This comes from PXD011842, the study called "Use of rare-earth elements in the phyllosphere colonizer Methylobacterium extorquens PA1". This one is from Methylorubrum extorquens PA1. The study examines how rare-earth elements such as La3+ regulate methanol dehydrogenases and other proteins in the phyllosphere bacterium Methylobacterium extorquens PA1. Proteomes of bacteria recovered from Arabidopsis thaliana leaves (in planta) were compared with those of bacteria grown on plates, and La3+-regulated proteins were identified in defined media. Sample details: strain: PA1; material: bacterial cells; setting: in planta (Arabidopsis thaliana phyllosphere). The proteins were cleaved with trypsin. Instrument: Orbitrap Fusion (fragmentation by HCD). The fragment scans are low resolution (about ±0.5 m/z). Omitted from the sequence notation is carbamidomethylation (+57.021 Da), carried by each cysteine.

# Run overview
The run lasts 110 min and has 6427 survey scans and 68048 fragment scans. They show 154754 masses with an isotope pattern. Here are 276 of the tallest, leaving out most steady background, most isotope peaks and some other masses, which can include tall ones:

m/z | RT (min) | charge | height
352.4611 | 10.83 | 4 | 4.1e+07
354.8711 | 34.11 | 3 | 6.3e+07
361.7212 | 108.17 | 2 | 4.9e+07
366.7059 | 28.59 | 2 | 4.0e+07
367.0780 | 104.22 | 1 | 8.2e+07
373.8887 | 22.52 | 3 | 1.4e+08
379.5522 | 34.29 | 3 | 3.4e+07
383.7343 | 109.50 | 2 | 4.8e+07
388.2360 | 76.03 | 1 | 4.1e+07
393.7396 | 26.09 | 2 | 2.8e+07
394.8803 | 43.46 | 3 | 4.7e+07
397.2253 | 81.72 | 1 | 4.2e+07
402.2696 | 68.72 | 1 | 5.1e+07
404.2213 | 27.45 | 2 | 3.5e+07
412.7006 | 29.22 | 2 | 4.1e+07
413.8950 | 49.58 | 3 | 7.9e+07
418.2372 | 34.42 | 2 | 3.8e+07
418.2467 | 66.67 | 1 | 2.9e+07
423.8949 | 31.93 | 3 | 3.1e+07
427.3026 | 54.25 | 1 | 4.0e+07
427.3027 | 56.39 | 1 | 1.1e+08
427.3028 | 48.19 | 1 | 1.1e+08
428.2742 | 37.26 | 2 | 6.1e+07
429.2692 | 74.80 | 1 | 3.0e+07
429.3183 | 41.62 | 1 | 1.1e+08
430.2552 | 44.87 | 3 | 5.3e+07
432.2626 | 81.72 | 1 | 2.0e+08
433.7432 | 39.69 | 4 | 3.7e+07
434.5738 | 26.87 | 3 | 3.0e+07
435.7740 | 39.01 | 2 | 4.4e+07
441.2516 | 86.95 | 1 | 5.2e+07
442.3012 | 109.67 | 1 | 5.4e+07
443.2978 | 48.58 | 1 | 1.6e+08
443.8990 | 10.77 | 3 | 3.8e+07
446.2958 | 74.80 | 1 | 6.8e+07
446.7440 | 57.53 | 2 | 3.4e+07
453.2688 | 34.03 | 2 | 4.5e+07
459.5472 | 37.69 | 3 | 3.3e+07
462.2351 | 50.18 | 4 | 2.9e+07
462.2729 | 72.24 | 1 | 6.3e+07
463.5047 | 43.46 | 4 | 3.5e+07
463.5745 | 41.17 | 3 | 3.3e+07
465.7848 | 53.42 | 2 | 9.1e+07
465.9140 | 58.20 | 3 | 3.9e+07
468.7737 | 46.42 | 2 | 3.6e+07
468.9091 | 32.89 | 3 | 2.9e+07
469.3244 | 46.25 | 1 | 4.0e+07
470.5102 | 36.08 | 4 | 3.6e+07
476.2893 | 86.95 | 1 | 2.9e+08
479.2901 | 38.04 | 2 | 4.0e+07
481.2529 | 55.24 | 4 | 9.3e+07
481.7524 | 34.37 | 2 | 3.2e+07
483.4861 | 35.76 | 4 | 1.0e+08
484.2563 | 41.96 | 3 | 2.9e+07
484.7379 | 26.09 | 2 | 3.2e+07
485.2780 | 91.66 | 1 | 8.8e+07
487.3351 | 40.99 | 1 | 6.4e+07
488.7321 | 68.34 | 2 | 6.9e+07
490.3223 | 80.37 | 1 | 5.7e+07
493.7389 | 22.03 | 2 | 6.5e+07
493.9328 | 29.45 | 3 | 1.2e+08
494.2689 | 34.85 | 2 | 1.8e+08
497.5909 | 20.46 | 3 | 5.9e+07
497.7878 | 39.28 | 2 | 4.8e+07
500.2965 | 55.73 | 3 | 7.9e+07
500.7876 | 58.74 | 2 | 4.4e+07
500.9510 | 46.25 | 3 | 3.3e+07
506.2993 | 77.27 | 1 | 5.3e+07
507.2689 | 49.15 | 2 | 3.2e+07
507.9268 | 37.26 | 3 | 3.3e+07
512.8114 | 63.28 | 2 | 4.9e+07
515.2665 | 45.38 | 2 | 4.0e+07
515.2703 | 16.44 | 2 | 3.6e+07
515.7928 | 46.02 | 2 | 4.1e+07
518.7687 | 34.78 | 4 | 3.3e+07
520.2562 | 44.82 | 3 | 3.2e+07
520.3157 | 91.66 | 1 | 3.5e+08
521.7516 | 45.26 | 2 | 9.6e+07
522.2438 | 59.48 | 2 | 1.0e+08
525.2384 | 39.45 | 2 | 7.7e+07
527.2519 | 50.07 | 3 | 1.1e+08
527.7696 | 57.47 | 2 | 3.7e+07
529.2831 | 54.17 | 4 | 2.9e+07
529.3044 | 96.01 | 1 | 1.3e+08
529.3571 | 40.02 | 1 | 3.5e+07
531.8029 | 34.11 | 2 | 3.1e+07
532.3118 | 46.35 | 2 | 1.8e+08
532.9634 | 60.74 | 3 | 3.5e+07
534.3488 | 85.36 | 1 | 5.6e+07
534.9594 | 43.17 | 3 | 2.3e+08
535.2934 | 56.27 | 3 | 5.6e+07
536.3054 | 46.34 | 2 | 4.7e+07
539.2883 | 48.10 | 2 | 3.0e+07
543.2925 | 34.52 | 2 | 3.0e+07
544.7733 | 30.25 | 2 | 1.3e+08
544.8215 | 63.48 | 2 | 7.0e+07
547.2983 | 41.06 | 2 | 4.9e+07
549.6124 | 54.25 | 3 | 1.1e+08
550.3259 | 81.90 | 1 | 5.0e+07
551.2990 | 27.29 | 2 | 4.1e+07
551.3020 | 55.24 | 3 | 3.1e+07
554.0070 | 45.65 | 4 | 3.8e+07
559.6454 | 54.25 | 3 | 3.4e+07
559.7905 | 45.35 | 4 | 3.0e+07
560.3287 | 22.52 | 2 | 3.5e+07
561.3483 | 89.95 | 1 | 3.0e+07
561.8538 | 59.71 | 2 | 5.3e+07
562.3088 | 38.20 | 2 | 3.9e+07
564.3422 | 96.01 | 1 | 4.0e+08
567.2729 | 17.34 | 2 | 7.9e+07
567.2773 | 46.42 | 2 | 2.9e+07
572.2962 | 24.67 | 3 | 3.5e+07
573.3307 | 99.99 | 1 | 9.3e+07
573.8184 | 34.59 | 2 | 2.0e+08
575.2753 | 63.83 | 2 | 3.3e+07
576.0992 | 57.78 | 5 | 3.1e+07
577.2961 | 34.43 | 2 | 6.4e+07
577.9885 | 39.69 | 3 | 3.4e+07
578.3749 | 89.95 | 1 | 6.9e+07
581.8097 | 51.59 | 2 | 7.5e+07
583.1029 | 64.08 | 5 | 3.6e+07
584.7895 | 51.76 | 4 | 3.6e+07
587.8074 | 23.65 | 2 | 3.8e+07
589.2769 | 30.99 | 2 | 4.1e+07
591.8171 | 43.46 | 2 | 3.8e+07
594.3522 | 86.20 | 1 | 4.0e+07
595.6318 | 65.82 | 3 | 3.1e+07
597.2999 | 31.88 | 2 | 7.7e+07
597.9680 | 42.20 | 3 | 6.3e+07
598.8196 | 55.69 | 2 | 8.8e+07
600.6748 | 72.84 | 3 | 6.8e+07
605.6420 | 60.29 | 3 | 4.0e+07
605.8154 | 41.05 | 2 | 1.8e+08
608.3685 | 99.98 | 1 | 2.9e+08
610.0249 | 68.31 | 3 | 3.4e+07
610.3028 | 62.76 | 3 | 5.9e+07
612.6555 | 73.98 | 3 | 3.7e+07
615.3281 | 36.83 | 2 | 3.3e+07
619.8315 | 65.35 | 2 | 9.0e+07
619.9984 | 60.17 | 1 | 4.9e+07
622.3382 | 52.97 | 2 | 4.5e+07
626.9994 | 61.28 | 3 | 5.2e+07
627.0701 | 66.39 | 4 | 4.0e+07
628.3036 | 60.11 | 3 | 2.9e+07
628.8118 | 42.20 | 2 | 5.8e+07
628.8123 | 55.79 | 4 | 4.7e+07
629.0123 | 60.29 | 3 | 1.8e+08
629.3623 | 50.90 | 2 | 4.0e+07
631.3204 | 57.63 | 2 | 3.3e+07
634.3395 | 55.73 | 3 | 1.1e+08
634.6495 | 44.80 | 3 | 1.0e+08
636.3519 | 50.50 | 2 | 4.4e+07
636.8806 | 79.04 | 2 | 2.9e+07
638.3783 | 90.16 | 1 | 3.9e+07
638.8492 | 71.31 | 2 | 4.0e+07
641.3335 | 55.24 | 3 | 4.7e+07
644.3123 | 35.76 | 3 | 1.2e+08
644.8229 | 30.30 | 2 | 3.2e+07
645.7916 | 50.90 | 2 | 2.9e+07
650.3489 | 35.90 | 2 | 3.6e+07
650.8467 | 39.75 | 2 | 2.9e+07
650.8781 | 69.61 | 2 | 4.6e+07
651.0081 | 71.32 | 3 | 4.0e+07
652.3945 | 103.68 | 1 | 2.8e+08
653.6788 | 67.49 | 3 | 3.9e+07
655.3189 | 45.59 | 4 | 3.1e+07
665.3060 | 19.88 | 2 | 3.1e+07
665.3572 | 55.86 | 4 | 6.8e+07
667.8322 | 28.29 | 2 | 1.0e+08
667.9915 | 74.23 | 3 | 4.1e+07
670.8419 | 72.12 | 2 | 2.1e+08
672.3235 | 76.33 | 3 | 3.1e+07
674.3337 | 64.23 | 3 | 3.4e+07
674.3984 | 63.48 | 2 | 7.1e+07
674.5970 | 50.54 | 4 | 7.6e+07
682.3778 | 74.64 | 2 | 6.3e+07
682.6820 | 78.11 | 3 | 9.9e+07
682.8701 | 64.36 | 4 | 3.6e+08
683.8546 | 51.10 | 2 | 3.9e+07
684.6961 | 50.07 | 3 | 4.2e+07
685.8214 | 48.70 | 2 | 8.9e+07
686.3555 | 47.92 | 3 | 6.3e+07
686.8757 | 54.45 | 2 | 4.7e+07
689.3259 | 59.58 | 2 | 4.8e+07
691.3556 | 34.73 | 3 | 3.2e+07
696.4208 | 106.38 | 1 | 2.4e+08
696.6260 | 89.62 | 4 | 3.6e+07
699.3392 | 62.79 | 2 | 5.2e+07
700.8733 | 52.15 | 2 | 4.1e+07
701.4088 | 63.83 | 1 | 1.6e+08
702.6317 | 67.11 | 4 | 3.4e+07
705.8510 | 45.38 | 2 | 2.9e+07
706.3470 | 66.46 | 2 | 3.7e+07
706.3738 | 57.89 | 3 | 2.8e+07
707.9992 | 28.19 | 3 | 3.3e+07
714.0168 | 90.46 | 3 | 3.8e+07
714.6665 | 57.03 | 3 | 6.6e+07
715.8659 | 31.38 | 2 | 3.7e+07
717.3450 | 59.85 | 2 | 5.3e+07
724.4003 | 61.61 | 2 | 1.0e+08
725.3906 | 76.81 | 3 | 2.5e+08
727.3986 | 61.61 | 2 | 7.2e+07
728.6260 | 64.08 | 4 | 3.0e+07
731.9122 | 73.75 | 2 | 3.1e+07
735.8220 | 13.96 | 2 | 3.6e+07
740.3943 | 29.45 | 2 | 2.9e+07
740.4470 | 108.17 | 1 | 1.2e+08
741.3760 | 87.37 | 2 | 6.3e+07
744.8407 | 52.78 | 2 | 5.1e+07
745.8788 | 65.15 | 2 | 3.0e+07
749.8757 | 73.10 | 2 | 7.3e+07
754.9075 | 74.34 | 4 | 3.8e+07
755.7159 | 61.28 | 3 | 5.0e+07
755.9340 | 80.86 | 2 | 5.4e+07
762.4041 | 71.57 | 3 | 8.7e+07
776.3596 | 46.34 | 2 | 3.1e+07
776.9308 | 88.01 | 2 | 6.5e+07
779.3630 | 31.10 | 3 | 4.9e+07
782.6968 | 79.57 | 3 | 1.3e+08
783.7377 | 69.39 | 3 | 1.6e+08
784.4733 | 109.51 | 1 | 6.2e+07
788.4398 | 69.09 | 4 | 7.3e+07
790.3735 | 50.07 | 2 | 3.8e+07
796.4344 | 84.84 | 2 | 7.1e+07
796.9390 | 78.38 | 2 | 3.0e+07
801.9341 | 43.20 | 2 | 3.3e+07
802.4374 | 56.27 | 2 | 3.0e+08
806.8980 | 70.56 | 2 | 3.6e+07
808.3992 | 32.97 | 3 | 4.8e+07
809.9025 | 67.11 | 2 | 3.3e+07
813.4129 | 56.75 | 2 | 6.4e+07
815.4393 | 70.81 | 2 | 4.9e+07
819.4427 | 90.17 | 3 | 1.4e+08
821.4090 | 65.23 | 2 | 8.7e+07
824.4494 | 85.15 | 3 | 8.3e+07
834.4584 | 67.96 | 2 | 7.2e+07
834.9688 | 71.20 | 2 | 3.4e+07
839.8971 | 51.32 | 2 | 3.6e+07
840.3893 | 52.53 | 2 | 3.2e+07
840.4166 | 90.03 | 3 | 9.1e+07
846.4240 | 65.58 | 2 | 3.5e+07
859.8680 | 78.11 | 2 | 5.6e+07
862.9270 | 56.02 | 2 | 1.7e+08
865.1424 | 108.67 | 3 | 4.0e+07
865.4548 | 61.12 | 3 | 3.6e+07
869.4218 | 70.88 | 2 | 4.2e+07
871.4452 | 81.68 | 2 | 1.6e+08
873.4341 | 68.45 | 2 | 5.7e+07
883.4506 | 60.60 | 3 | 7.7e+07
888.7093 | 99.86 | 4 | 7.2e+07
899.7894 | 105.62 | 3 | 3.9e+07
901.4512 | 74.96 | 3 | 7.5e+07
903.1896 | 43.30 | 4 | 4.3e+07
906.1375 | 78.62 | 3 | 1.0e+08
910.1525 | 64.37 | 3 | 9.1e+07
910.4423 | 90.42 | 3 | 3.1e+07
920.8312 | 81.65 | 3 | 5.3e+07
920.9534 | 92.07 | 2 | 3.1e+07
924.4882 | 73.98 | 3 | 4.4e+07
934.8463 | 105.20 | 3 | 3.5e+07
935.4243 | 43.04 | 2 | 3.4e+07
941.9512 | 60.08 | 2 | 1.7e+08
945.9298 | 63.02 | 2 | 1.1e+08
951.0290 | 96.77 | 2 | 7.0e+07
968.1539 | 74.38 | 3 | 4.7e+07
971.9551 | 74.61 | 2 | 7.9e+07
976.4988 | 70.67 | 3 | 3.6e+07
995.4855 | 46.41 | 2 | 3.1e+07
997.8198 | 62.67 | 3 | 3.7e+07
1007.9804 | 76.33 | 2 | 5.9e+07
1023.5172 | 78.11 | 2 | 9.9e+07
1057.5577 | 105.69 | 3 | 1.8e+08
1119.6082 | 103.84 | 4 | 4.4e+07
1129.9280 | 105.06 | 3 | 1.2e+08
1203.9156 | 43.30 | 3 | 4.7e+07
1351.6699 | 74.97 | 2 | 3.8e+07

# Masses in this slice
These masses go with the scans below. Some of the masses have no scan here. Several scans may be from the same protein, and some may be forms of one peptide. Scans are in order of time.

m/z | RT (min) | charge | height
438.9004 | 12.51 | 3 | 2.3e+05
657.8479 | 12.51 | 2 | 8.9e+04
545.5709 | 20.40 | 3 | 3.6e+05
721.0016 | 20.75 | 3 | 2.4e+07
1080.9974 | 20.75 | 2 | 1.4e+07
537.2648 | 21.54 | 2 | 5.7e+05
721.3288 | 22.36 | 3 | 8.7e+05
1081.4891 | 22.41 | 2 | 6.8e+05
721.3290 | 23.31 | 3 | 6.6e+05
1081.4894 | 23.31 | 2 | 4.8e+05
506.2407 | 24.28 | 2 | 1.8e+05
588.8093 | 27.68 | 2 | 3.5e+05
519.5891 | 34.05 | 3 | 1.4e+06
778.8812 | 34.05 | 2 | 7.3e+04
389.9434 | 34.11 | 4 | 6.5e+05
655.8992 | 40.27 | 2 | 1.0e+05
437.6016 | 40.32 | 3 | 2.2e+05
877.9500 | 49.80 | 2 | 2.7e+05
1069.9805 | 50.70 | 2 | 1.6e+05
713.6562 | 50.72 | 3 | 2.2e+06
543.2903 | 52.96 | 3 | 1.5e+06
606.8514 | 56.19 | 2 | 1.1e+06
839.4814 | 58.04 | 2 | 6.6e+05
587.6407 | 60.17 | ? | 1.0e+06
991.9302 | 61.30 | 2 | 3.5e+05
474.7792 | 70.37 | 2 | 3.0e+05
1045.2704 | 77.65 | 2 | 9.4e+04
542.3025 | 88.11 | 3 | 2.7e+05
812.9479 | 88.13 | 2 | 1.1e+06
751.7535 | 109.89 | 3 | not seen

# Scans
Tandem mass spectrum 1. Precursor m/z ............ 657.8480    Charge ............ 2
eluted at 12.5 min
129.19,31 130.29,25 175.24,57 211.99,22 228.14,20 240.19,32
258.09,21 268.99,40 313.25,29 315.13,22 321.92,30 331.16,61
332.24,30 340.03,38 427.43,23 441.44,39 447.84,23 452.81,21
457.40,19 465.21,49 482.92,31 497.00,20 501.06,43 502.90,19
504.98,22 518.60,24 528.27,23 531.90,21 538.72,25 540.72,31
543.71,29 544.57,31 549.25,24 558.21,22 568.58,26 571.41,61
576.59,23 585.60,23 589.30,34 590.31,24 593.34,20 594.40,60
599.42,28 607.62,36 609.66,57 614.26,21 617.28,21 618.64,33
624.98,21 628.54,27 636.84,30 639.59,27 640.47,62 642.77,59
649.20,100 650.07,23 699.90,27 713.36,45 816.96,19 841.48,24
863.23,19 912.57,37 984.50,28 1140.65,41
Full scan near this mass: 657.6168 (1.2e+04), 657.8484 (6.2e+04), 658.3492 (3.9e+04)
Assigned peaks: y1 = 175.24; y2 = 331.16; y8++ = 465.21; y9++ = 501.06; y10++ = 544.57; b2 = 129.19; b3 = 228.14; b4 = 315.13; b6 = 457.40; b11 = 984.50; b12 = 1140.65; y2-H2O = 313.25; y7-NH3 = 841.48; prec-H2O++ = 649.20
Proposed peptides:
1) GAVSAAQAAQERR (99%)
Protein: Serine--tRNA ligase (serS, A9VY49, Methylorubrum extorquens)

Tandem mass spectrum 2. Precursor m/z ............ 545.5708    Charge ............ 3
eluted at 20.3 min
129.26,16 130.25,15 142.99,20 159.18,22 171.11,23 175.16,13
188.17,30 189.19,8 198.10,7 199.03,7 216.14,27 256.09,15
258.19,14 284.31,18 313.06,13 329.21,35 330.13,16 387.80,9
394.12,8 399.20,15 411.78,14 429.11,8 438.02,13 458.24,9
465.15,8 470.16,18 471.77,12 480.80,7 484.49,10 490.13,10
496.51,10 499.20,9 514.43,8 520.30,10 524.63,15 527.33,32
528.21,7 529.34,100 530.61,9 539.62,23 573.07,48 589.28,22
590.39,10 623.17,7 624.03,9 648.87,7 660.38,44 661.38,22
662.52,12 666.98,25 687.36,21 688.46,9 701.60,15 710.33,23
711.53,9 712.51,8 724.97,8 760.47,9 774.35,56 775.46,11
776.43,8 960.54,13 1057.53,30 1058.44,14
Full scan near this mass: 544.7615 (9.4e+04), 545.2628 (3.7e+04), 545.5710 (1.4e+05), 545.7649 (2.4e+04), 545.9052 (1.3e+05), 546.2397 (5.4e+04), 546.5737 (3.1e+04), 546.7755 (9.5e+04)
Assigned peaks: y1 = 175.16; y3 = 399.20; y4 = 470.16; y5 = 527.33; y6 = 687.36; y7 = 774.35; y7++ = 387.80; y8 = 960.54; y8++ = 480.80; y9 = 1057.53; y9++ = 529.34; y10++ = 573.07; y11++ = 623.17; y12++ = 666.98; y13++ = 710.33; b2 = 216.14; b2-H2O = 198.10; b2-NH3 = 199.03; b7-H2O++ = 329.21; a2 = 188.17; prec-H2O+++ = 539.62; W immonium = 159.18; y5 M+1 = 528.21; y6 M+1 = 688.46; y7 M+1 = 775.46; y9 M+1 = 1058.44
Proposed peptides:
1) NTSSTSPWSCGASHR (99%)
Protein: DUF2852 domain-containing protein (TK0001_3089, A0A2N9AQQ3, Methylorubrum extorquens)

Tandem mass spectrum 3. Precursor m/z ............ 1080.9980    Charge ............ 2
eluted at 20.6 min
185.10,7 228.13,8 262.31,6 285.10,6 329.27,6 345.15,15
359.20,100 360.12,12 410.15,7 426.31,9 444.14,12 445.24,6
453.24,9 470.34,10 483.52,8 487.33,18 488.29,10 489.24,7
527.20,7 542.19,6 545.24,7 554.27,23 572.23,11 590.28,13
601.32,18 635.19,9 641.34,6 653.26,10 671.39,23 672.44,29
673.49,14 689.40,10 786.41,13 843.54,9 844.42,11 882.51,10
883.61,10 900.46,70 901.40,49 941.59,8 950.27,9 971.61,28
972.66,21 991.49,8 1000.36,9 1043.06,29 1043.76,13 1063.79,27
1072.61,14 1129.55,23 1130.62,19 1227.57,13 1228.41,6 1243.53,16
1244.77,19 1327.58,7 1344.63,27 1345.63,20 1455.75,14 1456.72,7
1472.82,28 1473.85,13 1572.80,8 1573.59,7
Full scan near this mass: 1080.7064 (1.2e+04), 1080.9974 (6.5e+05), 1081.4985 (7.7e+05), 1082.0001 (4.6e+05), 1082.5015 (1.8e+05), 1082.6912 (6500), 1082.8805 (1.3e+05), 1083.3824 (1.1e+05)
Assigned peaks: y2 = 262.31; y3 = 359.20; y4 = 487.33; y5 = 601.32; y6 = 672.44; y7 = 786.41; y8 = 843.54; y9 = 900.46; y10 = 971.61; y12 = 1129.55; y14 = 1344.63; y15 = 1472.82; b6 = 489.24; b7 = 590.28; b8 = 689.40; y4-NH3 = 470.34; y9-H2O = 882.51; y14-NH3 = 1327.58; y15-NH3 = 1455.75; b3-H2O = 228.13; b4-H2O = 285.10; b7-H2O = 572.23; b8-H2O = 671.39; y13 or b14-H2O = 1243.53; y3 M+1 = 360.12; y6 M+1 = 673.49; y9 M+1 = 901.40; y10 M+1 = 972.66; y12 M+1 = 1130.62; y14 M+1 = 1345.63; y15-NH3 M+1 = 1456.72; y15 M+1 = 1473.85
Proposed peptides:
1) GSTGADTVQTNSAAGGNANQPSR (99%)
Protein: Lipoprotein (BK022_06025, A0A1S1P8N2, Methylorubrum extorquens)

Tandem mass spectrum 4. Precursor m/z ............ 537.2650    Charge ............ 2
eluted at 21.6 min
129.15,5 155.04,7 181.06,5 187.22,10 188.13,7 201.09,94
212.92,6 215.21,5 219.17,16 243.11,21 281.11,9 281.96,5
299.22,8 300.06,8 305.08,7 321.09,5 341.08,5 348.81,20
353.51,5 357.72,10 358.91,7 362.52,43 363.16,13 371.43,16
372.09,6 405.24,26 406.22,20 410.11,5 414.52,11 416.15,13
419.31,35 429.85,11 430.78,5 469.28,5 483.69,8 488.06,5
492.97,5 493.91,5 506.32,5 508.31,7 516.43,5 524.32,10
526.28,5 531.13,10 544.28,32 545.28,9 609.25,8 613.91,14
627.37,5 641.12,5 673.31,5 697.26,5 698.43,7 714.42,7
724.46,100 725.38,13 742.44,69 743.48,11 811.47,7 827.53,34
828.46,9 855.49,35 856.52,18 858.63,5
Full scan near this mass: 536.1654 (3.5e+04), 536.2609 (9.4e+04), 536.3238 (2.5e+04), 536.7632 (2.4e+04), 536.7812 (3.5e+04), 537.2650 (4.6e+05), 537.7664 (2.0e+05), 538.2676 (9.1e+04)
Assigned peaks: y2 = 219.17; b6 = 544.28; b8 = 742.44; b9 = 855.49; y2-H2O = 201.09; b5-H2O = 469.28; b6-H2O = 526.28; b8-H2O = 724.46; a1 = 129.15; a8 = 714.42; b6 M+1 = 545.28; b8 M+1 = 743.48; b9 M+1 = 856.52
Proposed peptides:
1) RSEGGGPTIEA (99%)
Protein: DUF2852 domain-containing protein (TK0001_3089, A0A2N9AQQ3, Methylorubrum extorquens)

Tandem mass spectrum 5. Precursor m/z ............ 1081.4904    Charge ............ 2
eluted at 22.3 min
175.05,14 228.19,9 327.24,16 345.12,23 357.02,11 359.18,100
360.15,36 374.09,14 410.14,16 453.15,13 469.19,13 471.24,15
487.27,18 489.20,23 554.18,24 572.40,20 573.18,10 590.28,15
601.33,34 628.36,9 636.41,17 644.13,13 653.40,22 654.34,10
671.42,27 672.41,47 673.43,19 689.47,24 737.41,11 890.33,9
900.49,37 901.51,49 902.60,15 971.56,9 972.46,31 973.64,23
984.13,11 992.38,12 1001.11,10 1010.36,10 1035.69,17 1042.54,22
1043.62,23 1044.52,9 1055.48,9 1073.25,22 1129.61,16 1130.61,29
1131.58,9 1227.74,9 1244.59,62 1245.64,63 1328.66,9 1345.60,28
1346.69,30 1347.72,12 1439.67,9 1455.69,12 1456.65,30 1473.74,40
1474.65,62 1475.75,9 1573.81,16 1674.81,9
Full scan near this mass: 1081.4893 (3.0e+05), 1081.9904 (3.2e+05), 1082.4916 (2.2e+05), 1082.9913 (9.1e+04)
Compared with scan 3, this peptide measures about 0.98 Da heavier. Recurring here: that scan's b6, b7, b8, y3, y4, y5 and y6.
Assigned peaks: y1 = 175.05; y3 = 359.18; y4 = 487.27; y5 = 601.33; y6 = 672.41; y9 = 901.51; y10 = 972.46; y11 = 1043.62; y12 = 1130.61; y13 = 1244.59; y14 = 1345.60; y15 = 1473.74; y15++ = 737.41; b5 = 374.09; b6 = 489.20; b7 = 590.28; b8 = 689.47; y14-NH3 = 1328.66; y15-H2O = 1455.69; y15-NH3 = 1456.65; b3-H2O = 228.19; b6-H2O = 471.24; b7-H2O = 572.40; b8-H2O = 671.42; b10-H2O = 900.49; y6 M+1 = 673.43; y9 M+1 = 902.60; y10 M+1 = 973.64; y11 M+1 = 1044.52; y12 M+1 = 1131.58
Proposed peptides:
1) GSTGADTVQTNSAAGGN(deam)ANQPSR (85%)
2) GSTGADTVQTN(deam)SAAGGNANQPSR (10%)
Protein: Lipoprotein (BK022_06025, A0A1S1P8N2, Methylorubrum extorquens)

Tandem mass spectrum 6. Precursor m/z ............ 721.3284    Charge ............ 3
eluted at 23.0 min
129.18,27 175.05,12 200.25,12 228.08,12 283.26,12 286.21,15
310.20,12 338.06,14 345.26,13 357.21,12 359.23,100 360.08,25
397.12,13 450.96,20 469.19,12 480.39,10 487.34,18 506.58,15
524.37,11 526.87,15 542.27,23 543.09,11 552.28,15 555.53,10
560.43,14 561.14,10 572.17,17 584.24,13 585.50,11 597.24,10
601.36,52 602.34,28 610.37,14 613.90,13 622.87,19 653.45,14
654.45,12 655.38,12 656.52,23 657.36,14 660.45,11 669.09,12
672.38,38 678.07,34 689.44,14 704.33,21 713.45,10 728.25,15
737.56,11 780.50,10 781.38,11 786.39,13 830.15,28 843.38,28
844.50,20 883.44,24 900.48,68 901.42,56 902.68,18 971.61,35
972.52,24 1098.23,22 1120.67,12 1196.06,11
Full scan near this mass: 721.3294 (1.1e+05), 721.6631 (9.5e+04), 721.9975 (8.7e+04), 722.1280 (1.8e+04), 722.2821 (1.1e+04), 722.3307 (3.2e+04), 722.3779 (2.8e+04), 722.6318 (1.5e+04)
Same neutral mass as scan 5, in a different charge state. A modification may sit on another residue here, which would move the fragments between the two sites. The peaks in common include scan 5's b8, y1, y3, y4, y5, y6 and y15++.
Assigned peaks: y1 = 175.05; y3 = 359.23; y4 = 487.34; y5 = 601.36; y6 = 672.38; y7 = 786.39; y8 = 843.38; y9 = 900.48; y10 = 971.61; y15++ = 737.56; b8 = 689.44; b15++ = 660.45; b18++ = 781.38; b20++ = 902.68; y9-NH3 = 883.44; y13++ or b14-H2O++ = 622.87; y3 M+1 = 360.08; y10 M+1 = 972.52
Proposed peptides:
1) GSTGADTVQTN(deam)SAAGGNANQPSR (75%)
2) GSTGADTVQ(deam)TNSAAGGNANQPSR (10%)
Protein: Lipoprotein (BK022_06025, A0A1S1P8N2, Methylorubrum extorquens)

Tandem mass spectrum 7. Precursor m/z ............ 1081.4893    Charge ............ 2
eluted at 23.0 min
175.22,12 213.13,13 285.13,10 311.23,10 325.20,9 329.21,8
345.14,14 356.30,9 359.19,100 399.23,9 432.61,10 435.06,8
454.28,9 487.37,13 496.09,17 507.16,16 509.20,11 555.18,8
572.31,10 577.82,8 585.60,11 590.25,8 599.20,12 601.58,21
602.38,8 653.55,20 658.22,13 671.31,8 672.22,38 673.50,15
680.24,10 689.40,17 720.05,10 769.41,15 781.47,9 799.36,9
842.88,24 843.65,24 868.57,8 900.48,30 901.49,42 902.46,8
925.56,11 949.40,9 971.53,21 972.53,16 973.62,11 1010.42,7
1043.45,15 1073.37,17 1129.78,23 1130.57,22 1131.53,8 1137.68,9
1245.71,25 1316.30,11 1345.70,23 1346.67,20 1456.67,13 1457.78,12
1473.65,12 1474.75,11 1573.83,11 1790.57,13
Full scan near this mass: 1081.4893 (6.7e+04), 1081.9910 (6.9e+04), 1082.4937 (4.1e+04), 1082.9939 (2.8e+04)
The same precursor as scan 5. A modification may sit on another residue here, which would move the fragments between the two sites. Shared peaks include that scan's y3, y4, y9, y10, y11, y12, y14 and y15.
Assigned peaks: y1 = 175.22; y3 = 359.19; y4 = 487.37; y5 = 602.38; y9 = 901.49; y10 = 972.53; y11 = 1043.45; y12 = 1130.57; y14 = 1345.70; y15 = 1473.65; b7 = 590.25; b8 = 689.40; y7-H2O = 769.41; y15-NH3 = 1456.67; b4-H2O = 285.13; b5-H2O = 356.30; b7-H2O = 572.31; b8-H2O = 671.31; b9-H2O = 799.36; b10-H2O = 900.48; y6 or y14++ = 673.50; y9 M+1 = 902.46; y10 M+1 = 973.62; y12 M+1 = 1131.53; y14 M+1 = 1346.67; y15-NH3 M+1 = 1457.78; y15 M+1 = 1474.75
Proposed peptides:
1) GSTGADTVQTNSAAGGNAN(deam)QPSR (50%)
2) GSTGADTVQTNSAAGGN(deam)ANQPSR (35%)
Protein: Lipoprotein (BK022_06025, A0A1S1P8N2, Methylorubrum extorquens)

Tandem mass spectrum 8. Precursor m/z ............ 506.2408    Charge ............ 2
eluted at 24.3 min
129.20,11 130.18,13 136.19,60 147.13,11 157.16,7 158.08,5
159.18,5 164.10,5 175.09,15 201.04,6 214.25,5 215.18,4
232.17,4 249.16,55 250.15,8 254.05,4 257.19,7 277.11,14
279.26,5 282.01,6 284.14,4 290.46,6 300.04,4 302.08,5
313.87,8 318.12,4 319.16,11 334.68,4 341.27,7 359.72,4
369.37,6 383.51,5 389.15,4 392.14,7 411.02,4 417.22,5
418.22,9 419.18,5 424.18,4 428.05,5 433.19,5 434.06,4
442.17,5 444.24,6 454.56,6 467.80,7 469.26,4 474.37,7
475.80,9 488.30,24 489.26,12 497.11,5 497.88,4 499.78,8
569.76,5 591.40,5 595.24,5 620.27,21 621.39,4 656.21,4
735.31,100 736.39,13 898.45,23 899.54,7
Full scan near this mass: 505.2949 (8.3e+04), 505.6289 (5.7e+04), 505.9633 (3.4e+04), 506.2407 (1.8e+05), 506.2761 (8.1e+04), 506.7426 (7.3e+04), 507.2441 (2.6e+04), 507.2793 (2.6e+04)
Assigned peaks: y1 = 175.09; y3 = 319.16; y4 = 418.22; y6 = 620.27; y7 = 735.31; y8 = 898.45; b2 = 277.11; b3 = 392.14; y1-H2O = 157.16; y5-NH3 = 488.30; a2 = 249.16; Y immonium = 136.19; y6 M+1 = 621.39; y7 M+1 = 736.39; y8 M+1 = 899.54
Proposed peptides:
1) LYDDSVGSR (99%)
Protein: Beta-lactamase (Mchl_4865, B7KSG2, Methylorubrum extorquens)

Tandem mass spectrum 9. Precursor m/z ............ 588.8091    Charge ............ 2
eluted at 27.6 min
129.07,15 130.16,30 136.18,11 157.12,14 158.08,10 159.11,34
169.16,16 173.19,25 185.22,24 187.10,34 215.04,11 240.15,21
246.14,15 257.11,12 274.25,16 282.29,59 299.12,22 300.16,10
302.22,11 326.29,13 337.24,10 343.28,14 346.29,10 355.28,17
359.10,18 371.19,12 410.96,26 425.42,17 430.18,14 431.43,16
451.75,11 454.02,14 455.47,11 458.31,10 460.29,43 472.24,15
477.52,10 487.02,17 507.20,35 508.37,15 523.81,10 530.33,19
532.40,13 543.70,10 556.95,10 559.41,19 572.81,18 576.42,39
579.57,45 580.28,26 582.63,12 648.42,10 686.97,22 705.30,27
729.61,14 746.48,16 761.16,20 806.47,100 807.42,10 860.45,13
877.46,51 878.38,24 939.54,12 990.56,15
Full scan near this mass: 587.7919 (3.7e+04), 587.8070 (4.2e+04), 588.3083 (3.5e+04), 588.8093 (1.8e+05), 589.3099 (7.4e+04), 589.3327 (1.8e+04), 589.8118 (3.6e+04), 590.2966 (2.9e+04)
Assigned peaks: y5 = 576.42; y6 = 705.30; y7 = 806.47; y8 = 877.46; y9 = 990.56; b2 = 187.10; b4 = 371.19; b5 = 472.24; y1-NH3 = 130.16; y8-NH3 = 860.45; b2-H2O = 169.16; b3-H2O = 282.29; a2 = 159.11; a4 = 343.28; prec-H2O++ = 579.57; y7 M+1 = 807.42; y8 M+1 = 878.38
Proposed peptides:
1) VSLATEAQETK (99%)
Protein: SPFH domain-containing protein (KEC54_17270, A0AAX3W9V2, Methylorubrum extorquens)

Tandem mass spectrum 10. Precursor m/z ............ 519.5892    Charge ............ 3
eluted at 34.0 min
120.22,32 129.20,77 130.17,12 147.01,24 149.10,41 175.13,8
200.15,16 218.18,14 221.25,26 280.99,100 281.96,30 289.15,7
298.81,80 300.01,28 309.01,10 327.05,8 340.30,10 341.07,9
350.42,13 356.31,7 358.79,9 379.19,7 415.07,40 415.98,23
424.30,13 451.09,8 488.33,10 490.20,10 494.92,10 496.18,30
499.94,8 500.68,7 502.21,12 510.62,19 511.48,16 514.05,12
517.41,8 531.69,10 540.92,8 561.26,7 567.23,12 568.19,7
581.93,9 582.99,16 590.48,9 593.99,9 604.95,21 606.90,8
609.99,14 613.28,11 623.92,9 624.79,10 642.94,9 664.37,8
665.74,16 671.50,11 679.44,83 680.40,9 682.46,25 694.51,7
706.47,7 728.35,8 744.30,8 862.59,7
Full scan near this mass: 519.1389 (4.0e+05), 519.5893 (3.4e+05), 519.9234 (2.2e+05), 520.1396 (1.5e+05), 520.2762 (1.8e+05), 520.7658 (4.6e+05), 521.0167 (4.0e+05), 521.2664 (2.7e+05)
Assigned peaks: y1 = 147.01; y2 = 218.18; y3++ = 175.13; y4 = 496.18; y5 = 567.23; y6 = 682.46; y11++ = 679.44; b2 = 200.15; b6 = 728.35; b10++ = 604.95; y1-H2O = 129.20; y6-H2O = 664.37; y7++ or y10+++ = 415.07; F immonium = 120.22
Proposed peptides:
1) AKDREQFDAFMAK (99%)
Protein: DUF2852 domain-containing protein (TK0001_3089, A0A2N9AQQ3, Methylorubrum extorquens)

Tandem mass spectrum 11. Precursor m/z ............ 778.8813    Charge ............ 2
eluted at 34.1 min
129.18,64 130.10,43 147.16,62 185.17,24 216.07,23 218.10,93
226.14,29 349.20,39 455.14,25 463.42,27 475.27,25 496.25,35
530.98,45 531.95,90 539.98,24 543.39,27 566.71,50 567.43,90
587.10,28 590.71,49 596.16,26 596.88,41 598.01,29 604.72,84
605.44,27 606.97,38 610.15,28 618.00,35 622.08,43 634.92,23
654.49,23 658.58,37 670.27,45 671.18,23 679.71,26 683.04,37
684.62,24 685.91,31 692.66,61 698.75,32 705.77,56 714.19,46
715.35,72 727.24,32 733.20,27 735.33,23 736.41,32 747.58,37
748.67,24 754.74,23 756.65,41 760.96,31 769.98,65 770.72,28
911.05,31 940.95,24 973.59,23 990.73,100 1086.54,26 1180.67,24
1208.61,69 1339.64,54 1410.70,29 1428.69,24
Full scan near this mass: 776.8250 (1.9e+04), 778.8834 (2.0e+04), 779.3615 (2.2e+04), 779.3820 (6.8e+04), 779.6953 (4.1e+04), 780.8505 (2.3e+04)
The same neutral mass as scan 10, in a different charge state and at about the same time. Shared peaks include that scan's y1, y2, y4 and y5.
Assigned peaks: y1 = 147.16; y2 = 218.10; y3 = 349.20; y4 = 496.25; y5 = 567.43; y9 = 1086.54; y10++ = 622.08; b10 = 1208.61; b11 = 1339.64; b12 = 1410.70; y1-H2O = 129.18; prec-H2O++ = 769.98; prec-NH3++ = 770.72
Proposed peptides:
1) AKDREQFDAFMAK (99%)
Protein: DUF2852 domain-containing protein (TK0001_3089, A0A2N9AQQ3, Methylorubrum extorquens)

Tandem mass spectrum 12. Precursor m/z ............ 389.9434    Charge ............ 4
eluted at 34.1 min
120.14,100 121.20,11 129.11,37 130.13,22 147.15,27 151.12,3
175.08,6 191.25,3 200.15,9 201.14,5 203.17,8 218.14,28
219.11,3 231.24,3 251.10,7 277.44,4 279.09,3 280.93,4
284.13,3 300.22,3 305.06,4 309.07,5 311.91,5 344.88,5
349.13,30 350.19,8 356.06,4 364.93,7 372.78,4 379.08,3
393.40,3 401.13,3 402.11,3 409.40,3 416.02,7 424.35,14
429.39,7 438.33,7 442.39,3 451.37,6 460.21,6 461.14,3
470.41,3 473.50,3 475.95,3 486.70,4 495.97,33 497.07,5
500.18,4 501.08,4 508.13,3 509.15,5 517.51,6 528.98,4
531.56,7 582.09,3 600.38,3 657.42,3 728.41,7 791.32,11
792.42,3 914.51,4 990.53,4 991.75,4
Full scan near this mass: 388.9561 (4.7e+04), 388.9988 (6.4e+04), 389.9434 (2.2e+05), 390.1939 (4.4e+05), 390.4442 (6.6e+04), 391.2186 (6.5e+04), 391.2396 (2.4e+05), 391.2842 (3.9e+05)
The same neutral mass as scan 10, at another charge and at about the same time. The peaks in common include that scan's b2, b6, y1 and y2.
Assigned peaks: y1 = 147.15; y2 = 218.14; y3 = 349.13; b2 = 200.15; b5 = 600.38; b6 = 728.41; b7++ = 438.33; b8 = 990.53; b8++ = 495.97; y1-H2O = 129.11; F immonium = 120.14; y3 M+1 = 350.19
Proposed peptides:
1) AKDREQFDAFMAK (99%)
Protein: DUF2852 domain-containing protein (TK0001_3089, A0A2N9AQQ3, Methylorubrum extorquens)

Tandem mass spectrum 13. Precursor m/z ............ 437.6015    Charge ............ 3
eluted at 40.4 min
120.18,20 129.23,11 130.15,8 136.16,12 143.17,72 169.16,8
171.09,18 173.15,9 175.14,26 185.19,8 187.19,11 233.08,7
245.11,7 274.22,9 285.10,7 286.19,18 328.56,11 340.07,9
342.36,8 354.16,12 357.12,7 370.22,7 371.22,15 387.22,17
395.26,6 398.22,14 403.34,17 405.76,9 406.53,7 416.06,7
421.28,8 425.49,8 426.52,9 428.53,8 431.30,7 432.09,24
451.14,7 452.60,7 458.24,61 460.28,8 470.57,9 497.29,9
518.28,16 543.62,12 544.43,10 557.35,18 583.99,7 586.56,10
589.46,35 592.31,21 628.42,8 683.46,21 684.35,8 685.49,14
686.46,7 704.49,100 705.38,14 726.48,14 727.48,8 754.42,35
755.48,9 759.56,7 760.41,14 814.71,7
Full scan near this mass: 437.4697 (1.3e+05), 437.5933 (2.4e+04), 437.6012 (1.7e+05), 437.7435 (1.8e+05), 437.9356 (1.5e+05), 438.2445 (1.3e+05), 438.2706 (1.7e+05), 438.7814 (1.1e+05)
Assigned peaks: y1 = 175.14; y2 = 274.22; y3 = 387.22; y4 = 458.24; y5 = 557.35; y6 = 628.42; y7 = 685.49; b2 = 285.10; b2++ = 143.17; b3 = 398.22; b4 = 497.29; b6 = 683.46; b6++ = 342.36; b7 = 754.42; b6 M+1 = 684.35; y7 M+1 = 686.46; b7 M+1 = 755.48
Proposed peptides:
1) RQIVEGAVAIVR (99%)
Protein: SPFH domain-containing protein (KEC54_17270, A0AAX3W9V2, Methylorubrum extorquens)

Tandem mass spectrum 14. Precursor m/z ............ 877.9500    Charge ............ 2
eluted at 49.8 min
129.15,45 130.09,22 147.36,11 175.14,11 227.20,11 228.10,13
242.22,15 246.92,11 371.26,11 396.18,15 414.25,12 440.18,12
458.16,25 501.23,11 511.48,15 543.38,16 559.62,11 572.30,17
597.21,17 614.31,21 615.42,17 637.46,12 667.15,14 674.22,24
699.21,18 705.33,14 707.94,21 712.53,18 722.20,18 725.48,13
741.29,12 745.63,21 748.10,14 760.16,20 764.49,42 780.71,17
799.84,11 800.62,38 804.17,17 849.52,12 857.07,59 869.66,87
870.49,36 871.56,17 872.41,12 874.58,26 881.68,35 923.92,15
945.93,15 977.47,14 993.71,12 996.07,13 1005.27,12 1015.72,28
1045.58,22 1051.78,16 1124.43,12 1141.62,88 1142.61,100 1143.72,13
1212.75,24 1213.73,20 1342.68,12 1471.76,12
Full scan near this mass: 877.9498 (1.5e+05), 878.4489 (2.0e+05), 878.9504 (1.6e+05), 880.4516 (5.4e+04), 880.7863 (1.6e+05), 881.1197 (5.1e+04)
Assigned peaks: y1 = 147.36; y7 = 674.22; y8 = 745.63; y9 = 874.58; y12 = 1141.62; y13 = 1212.75; b3 = 414.25; b4 = 543.38; b5 = 614.31; b8 = 881.68; b9-NH3 = 993.71; a1 = 129.15; y13 M+1 = 1213.73
Proposed peptides:
1) (carb)-LKEEAPGLEAAQGEAAK (75%)
Protein: Serine--tRNA ligase (serS, A9VY49, Methylorubrum extorquens), if the peptide is right

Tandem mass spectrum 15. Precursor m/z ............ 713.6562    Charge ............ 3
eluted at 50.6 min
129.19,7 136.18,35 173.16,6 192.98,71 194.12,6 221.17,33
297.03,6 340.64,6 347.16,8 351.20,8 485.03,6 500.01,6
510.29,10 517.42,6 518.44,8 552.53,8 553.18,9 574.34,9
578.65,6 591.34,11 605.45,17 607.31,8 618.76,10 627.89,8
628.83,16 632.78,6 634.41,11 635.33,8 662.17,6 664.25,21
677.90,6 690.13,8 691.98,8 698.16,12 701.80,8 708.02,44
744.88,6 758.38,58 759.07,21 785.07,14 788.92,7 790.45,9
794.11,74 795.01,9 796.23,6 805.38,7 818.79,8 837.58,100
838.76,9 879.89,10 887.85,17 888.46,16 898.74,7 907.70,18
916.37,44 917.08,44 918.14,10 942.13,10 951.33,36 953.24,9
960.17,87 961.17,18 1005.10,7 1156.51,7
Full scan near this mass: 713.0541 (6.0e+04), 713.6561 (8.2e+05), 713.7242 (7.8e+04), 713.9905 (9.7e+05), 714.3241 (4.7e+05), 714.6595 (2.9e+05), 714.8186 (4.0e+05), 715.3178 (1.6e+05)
Assigned peaks: y8 = 1156.51; y10++ = 664.25; y12++ = 758.38; y13++ = 794.11; y14++ = 837.58; y15++ = 887.85; y16++ = 916.37; y17++ = 960.17; b2 = 221.17; b6 = 553.18; b15++ = 759.07; y13-H2O++ = 785.07; b4-H2O = 347.16; a2 = 192.98; y4-H2O or y16-H2O+++ = 605.45; Y immonium = 136.18
Proposed peptides:
1) GYSGTSATSGNWAFEEYRR (99%)
Protein: DUF2852 domain-containing protein (TK0001_3089, A0A2N9AQQ3, Methylorubrum extorquens)

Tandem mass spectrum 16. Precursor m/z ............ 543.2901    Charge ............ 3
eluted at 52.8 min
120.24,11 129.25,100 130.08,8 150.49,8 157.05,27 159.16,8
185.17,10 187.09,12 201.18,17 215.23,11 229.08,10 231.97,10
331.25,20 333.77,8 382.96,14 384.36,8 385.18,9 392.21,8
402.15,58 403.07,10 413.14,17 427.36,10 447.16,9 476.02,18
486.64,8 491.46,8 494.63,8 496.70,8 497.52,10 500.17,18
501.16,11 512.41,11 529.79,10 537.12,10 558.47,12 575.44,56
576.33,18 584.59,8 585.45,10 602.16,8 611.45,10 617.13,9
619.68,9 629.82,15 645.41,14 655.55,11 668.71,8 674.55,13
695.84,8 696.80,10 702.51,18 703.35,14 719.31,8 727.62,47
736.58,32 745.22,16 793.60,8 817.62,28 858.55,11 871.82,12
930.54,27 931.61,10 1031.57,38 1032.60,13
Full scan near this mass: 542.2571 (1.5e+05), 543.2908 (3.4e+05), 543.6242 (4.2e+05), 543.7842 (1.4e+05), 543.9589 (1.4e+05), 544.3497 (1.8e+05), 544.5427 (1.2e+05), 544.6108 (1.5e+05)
Assigned peaks: y3 = 331.25; y4 = 402.15; y6 = 558.47; y7 = 645.41; y8 = 702.51; y9 = 817.62; y10 = 930.54; y11 = 1031.57; y15++ = 736.58; y15+++ = 491.46; b16++ = 727.62; y2-NH3 = 215.23; b8-H2O = 793.60; a2 = 129.25; b2 or y1-H2O = 157.05; y4-H2O or y12-H2O+++ = 384.36; F immonium = 120.24; y4 M+1 = 403.07; y10 M+1 = 931.61; y11 M+1 = 1032.60
Proposed peptides:
1) GVGFVHTLN(deam)GSGVAVGR (95%)
Protein: Serine--tRNA ligase (serS, A9VY49, Methylorubrum extorquens)

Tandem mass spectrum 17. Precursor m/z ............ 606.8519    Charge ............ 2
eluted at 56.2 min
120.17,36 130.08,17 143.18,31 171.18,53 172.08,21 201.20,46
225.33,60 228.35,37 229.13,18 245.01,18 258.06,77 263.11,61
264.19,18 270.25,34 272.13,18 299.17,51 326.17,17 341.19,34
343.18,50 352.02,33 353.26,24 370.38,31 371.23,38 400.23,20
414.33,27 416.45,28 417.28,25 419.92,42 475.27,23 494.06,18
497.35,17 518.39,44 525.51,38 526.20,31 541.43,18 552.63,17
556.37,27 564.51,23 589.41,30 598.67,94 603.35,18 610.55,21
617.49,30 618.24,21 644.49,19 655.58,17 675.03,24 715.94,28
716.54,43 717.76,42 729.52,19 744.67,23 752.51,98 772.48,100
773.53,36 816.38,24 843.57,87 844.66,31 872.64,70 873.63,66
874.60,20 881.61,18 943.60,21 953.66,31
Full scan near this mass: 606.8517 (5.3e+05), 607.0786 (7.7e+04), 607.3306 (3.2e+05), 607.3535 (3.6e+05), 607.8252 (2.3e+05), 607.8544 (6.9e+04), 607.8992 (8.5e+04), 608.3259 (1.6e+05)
Assigned peaks: y4 = 518.39; y5 = 617.49; y6 = 716.54; y8 = 872.64; y9 = 943.60; b2 = 171.18; b3 = 270.25; b4 = 341.19; b6 = 497.35; a2 = 143.18
Proposed peptides:
1) VAVAGVVVEDVR (98%)
Protein: SPFH domain-containing protein (KEC54_17270, A0AAX3W9V2, Methylorubrum extorquens)

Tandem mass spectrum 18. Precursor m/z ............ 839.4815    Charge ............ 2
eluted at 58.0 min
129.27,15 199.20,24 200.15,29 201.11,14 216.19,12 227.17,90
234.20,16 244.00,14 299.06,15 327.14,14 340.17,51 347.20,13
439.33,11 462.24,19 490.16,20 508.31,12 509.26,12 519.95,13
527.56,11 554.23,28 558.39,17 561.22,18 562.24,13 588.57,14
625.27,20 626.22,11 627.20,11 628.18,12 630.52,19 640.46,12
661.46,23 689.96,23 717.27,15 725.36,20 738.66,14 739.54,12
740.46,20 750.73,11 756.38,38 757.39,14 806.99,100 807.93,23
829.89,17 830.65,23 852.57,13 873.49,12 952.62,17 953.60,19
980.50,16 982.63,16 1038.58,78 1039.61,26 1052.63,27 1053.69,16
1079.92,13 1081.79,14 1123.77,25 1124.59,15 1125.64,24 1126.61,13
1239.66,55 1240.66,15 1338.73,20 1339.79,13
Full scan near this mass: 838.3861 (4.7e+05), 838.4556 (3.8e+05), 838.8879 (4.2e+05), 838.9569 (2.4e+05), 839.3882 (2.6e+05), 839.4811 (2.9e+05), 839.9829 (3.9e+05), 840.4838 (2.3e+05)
Assigned peaks: y6 = 558.39; y8 = 756.38; y11 = 1038.58; y11++ = 519.95; y12 = 1125.64; y13 = 1239.66; y14 = 1338.73; b2 = 227.17; b3 = 340.17; b4 = 439.33; b6 = 640.46; a2 = 199.20; prec-H2O++ = 830.65; y8 M+1 = 757.39; y11 M+1 = 1039.61; y12 M+1 = 1126.61; y13 M+1 = 1240.66; y14 M+1 = 1339.79
Proposed peptides:
1) LLIVNSPANPTGGVTPK (99%)
Protein: Aminotransferase (TK0001_3305, A0A2N9AR96, Methylorubrum extorquens)

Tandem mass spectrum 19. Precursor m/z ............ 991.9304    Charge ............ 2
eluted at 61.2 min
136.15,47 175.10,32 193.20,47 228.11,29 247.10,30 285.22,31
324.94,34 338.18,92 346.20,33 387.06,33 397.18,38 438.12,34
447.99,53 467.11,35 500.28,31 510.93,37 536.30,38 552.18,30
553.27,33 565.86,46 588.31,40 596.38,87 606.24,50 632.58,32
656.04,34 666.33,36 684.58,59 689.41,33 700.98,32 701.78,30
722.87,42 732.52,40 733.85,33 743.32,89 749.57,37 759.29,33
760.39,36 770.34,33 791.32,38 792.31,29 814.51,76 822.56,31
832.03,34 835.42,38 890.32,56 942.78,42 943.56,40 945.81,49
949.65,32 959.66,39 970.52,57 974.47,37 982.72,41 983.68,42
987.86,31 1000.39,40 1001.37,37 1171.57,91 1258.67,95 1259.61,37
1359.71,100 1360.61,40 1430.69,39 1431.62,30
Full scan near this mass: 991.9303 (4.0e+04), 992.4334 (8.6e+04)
Assigned peaks: y1 = 175.10; y2 = 338.18; y4 = 596.38; y5 = 743.32; y6 = 814.51; y9 = 1171.57; y10 = 1258.67; y11 = 1359.71; y12 = 1430.69; b6 = 553.27; a2 = 193.20; Y immonium = 136.15; y10 M+1 = 1259.61; y11 M+1 = 1360.61; y12 M+1 = 1431.62
Proposed peptides:
1) GYSGTSATSGNWAFEEYR (99%)
Protein: DUF2852 domain-containing protein (TK0001_3089, A0A2N9AQQ3, Methylorubrum extorquens)

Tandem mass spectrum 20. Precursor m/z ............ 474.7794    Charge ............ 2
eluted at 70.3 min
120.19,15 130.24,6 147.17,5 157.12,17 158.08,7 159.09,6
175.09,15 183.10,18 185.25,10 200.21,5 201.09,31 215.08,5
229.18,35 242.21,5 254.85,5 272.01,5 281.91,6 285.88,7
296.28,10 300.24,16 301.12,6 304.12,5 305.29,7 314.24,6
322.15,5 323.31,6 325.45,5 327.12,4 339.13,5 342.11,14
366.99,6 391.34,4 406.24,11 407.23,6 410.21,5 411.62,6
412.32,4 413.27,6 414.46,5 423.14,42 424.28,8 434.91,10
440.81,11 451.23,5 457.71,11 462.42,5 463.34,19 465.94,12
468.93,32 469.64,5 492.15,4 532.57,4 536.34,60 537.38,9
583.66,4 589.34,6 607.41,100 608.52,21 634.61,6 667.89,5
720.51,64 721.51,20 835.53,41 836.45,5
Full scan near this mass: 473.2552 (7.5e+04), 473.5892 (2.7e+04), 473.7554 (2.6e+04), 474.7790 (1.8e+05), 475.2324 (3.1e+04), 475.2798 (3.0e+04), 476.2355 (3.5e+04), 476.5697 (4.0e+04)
Assigned peaks: y1 = 175.09; y2 = 322.15; y3 = 423.14; y4 = 536.34; y5 = 607.41; y6 = 720.51; y7 = 835.53; b2 = 229.18; b3 = 342.11; b4 = 413.27; y1-H2O = 157.12; y2-NH3 = 305.29; y3-NH3 = 406.24; y5-H2O = 589.34; a2 = 201.09; a3 = 314.24; prec-H2O++ = 465.94; F immonium = 120.19; y3 M+1 = 424.28; y4 M+1 = 537.38; y5 M+1 = 608.52; y6 M+1 = 721.51; y7 M+1 = 836.45
Proposed peptides:
1) LDIALTFR (99%)
Protein: 3-dehydroquinate dehydratase (aroQ, A0A1S1P2F7, Methylorubrum extorquens)

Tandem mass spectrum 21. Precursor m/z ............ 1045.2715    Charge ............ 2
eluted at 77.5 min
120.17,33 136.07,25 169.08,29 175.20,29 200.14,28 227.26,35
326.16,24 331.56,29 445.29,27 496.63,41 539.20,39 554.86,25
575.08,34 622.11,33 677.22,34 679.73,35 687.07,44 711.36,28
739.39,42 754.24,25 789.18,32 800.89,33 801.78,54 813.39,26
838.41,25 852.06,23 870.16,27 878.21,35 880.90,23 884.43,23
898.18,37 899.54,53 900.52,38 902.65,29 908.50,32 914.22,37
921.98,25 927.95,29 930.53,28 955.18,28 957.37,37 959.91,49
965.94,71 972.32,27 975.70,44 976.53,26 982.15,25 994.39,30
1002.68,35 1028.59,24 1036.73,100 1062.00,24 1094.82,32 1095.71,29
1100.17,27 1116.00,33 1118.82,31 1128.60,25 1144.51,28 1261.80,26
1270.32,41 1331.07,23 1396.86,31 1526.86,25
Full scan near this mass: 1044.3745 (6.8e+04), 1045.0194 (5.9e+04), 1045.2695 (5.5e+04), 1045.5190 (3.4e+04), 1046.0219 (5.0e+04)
Assigned peaks: no ion series assigned
Proposed peptides: no peptide assigned

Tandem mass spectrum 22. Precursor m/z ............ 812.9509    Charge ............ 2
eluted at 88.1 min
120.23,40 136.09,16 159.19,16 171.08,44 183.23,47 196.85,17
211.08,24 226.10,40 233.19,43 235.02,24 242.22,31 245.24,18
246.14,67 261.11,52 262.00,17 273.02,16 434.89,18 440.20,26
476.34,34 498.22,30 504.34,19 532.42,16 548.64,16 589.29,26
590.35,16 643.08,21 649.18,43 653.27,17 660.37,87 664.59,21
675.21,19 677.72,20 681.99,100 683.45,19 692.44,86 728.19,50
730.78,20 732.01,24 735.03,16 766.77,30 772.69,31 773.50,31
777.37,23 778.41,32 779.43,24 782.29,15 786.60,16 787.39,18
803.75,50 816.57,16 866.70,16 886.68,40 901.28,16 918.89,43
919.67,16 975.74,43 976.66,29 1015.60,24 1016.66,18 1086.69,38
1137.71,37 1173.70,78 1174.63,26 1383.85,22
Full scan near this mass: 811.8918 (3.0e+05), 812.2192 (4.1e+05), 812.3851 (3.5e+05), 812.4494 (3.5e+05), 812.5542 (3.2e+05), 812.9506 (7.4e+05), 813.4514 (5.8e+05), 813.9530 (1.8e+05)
Assigned peaks: y2 = 246.14; y4 = 476.34; y5 = 589.29; y6 = 660.37; y7 = 773.50; y8 = 886.68; y9 = 1015.60; y10 = 1086.69; y11 = 1173.70; y13 = 1383.85; y13++ = 692.44; y14++ = 728.19; b2 = 171.08; b3 = 242.22; y8-H2O++ = 434.89; y13-H2O++ = 683.45; prec-H2O++ = 803.75; y9 M+1 = 1016.66; y11 M+1 = 1174.63
Proposed peptides:
1) GLAPLSAELIALDDAR (99%)
Protein: Serine--tRNA ligase (serS, A9VY49, Methylorubrum extorquens)

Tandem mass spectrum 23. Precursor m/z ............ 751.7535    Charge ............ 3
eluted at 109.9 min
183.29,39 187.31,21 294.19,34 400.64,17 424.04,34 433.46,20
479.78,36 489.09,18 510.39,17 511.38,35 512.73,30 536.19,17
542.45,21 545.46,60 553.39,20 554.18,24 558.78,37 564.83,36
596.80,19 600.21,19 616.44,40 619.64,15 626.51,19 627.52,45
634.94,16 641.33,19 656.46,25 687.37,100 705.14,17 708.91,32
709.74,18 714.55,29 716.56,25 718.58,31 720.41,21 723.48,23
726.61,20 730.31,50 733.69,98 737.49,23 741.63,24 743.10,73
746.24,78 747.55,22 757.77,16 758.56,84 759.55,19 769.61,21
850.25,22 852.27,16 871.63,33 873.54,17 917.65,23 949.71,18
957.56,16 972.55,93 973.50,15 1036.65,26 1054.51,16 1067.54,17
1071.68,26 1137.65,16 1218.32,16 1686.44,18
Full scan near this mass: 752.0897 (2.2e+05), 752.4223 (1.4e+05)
Assigned peaks: y4 = 545.46; y5 = 616.44; y6 = 687.37; y7 = 758.56; y8 = 871.63; y9 = 972.55; y14++ = 743.10; b6 = 656.46; b7 = 769.61; b9 = 957.56; b10 = 1071.68; b10++ = 536.19; b12++ = 641.33; prec-H2O+++ = 746.24; y7 M+1 = 759.55; y9 M+1 = 973.50
Proposed peptides:
1) IITVNDLMGNPITIAAAAIWR (99%)
Protein: SPFH domain-containing protein (KEC54_17270, A0AAX3W9V2, Methylorubrum extorquens)

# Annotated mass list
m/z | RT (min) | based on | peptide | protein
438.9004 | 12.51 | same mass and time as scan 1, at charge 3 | GAVSAAQAAQERR | serS
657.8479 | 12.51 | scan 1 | GAVSAAQAAQERR | serS
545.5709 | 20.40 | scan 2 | NTSSTSPWSCGASHR | DUF2852 domain-containing protein (A0A2N9AQQ3)
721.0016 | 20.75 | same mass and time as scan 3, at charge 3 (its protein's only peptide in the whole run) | GSTGADTVQTNSAAGGNANQPSR | Lipoprotein (A0A1S1P8N2) (rests on one peptide)
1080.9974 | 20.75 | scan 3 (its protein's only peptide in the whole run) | GSTGADTVQTNSAAGGNANQPSR | Lipoprotein (A0A1S1P8N2) (rests on one peptide)
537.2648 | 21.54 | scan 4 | RSEGGGPTIEA | DUF2852 domain-containing protein (A0A2N9AQQ3)
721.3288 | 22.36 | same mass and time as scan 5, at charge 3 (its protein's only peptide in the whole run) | GSTGADTVQTNSAAGGN(deam)ANQPSR (site uncertain) | Lipoprotein (A0A1S1P8N2) (rests on one peptide)
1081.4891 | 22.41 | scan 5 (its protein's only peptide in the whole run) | GSTGADTVQTNSAAGGN(deam)ANQPSR (site uncertain) | Lipoprotein (A0A1S1P8N2) (rests on one peptide)
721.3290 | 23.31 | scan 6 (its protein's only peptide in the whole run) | GSTGADTVQTN(deam)SAAGGNANQPSR (site uncertain) | Lipoprotein (A0A1S1P8N2) (rests on one peptide)
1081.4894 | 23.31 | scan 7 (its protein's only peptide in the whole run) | GSTGADTVQTNSAAGGNAN(deam)QPSR (site uncertain) | Lipoprotein (A0A1S1P8N2) (rests on one peptide)
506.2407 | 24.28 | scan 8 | LYDDSVGSR | Beta-lactamase (B7KSG2)
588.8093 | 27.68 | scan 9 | VSLATEAQETK | SPFH domain-containing protein (A0AAX3W9V2)
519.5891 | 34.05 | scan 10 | AKDREQFDAFMAK | DUF2852 domain-containing protein (A0A2N9AQQ3)
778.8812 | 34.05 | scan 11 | AKDREQFDAFMAK | DUF2852 domain-containing protein (A0A2N9AQQ3)
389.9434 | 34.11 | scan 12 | AKDREQFDAFMAK | DUF2852 domain-containing protein (A0A2N9AQQ3)
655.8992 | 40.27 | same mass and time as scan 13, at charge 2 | RQIVEGAVAIVR | SPFH domain-containing protein (A0AAX3W9V2)
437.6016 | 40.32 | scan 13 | RQIVEGAVAIVR | SPFH domain-containing protein (A0AAX3W9V2)
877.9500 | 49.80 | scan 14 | (carb)-LKEEAPGLEAAQGEAAK (uncertain) | serS, if the peptide is right
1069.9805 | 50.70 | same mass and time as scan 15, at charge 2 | GYSGTSATSGNWAFEEYRR | DUF2852 domain-containing protein (A0A2N9AQQ3)
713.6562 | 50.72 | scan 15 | GYSGTSATSGNWAFEEYRR | DUF2852 domain-containing protein (A0A2N9AQQ3)
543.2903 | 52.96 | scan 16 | GVGFVHTLN(deam)GSGVAVGR | serS
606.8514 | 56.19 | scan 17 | VAVAGVVVEDVR | SPFH domain-containing protein (A0AAX3W9V2)
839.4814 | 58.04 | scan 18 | LLIVNSPANPTGGVTPK | Aminotransferase (A0A2N9AR96)
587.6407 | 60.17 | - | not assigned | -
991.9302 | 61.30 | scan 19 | GYSGTSATSGNWAFEEYR | DUF2852 domain-containing protein (A0A2N9AQQ3)
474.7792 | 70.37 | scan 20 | LDIALTFR | aroQ
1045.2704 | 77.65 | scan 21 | not assigned | -
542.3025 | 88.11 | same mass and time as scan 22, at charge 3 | GLAPLSAELIALDDAR | serS
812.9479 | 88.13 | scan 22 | GLAPLSAELIALDDAR | serS
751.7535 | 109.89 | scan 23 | IITVNDLMGNPITIAAAAIWR | SPFH domain-containing protein (A0AAX3W9V2)

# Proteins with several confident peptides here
- Scans 1, 16 and 22: 3 peptides of Serine--tRNA ligase (serS, A9VY49, Methylorubrum extorquens). These scans cover residues 22-37, 39-51 and 375-391 of its 428 residues. Scan 14 may belong here too.
- Scans 2, 4, 10, 11, 12, 15 and 19: 5 peptides of DUF2852 domain-containing protein (TK0001_3089, A0A2N9AQQ3, Methylorubrum extorquens). These scans cover residues 33-47, 118-136, 166-178 and 180-190 of its 190 residues.
- Scans 9, 13, 17 and 23: 4 peptides of SPFH domain-containing protein (KEC54_17270, A0AAX3W9V2, Methylorubrum extorquens). These scans cover residues 108-139, 222-233 and 261-272 of its 322 residues.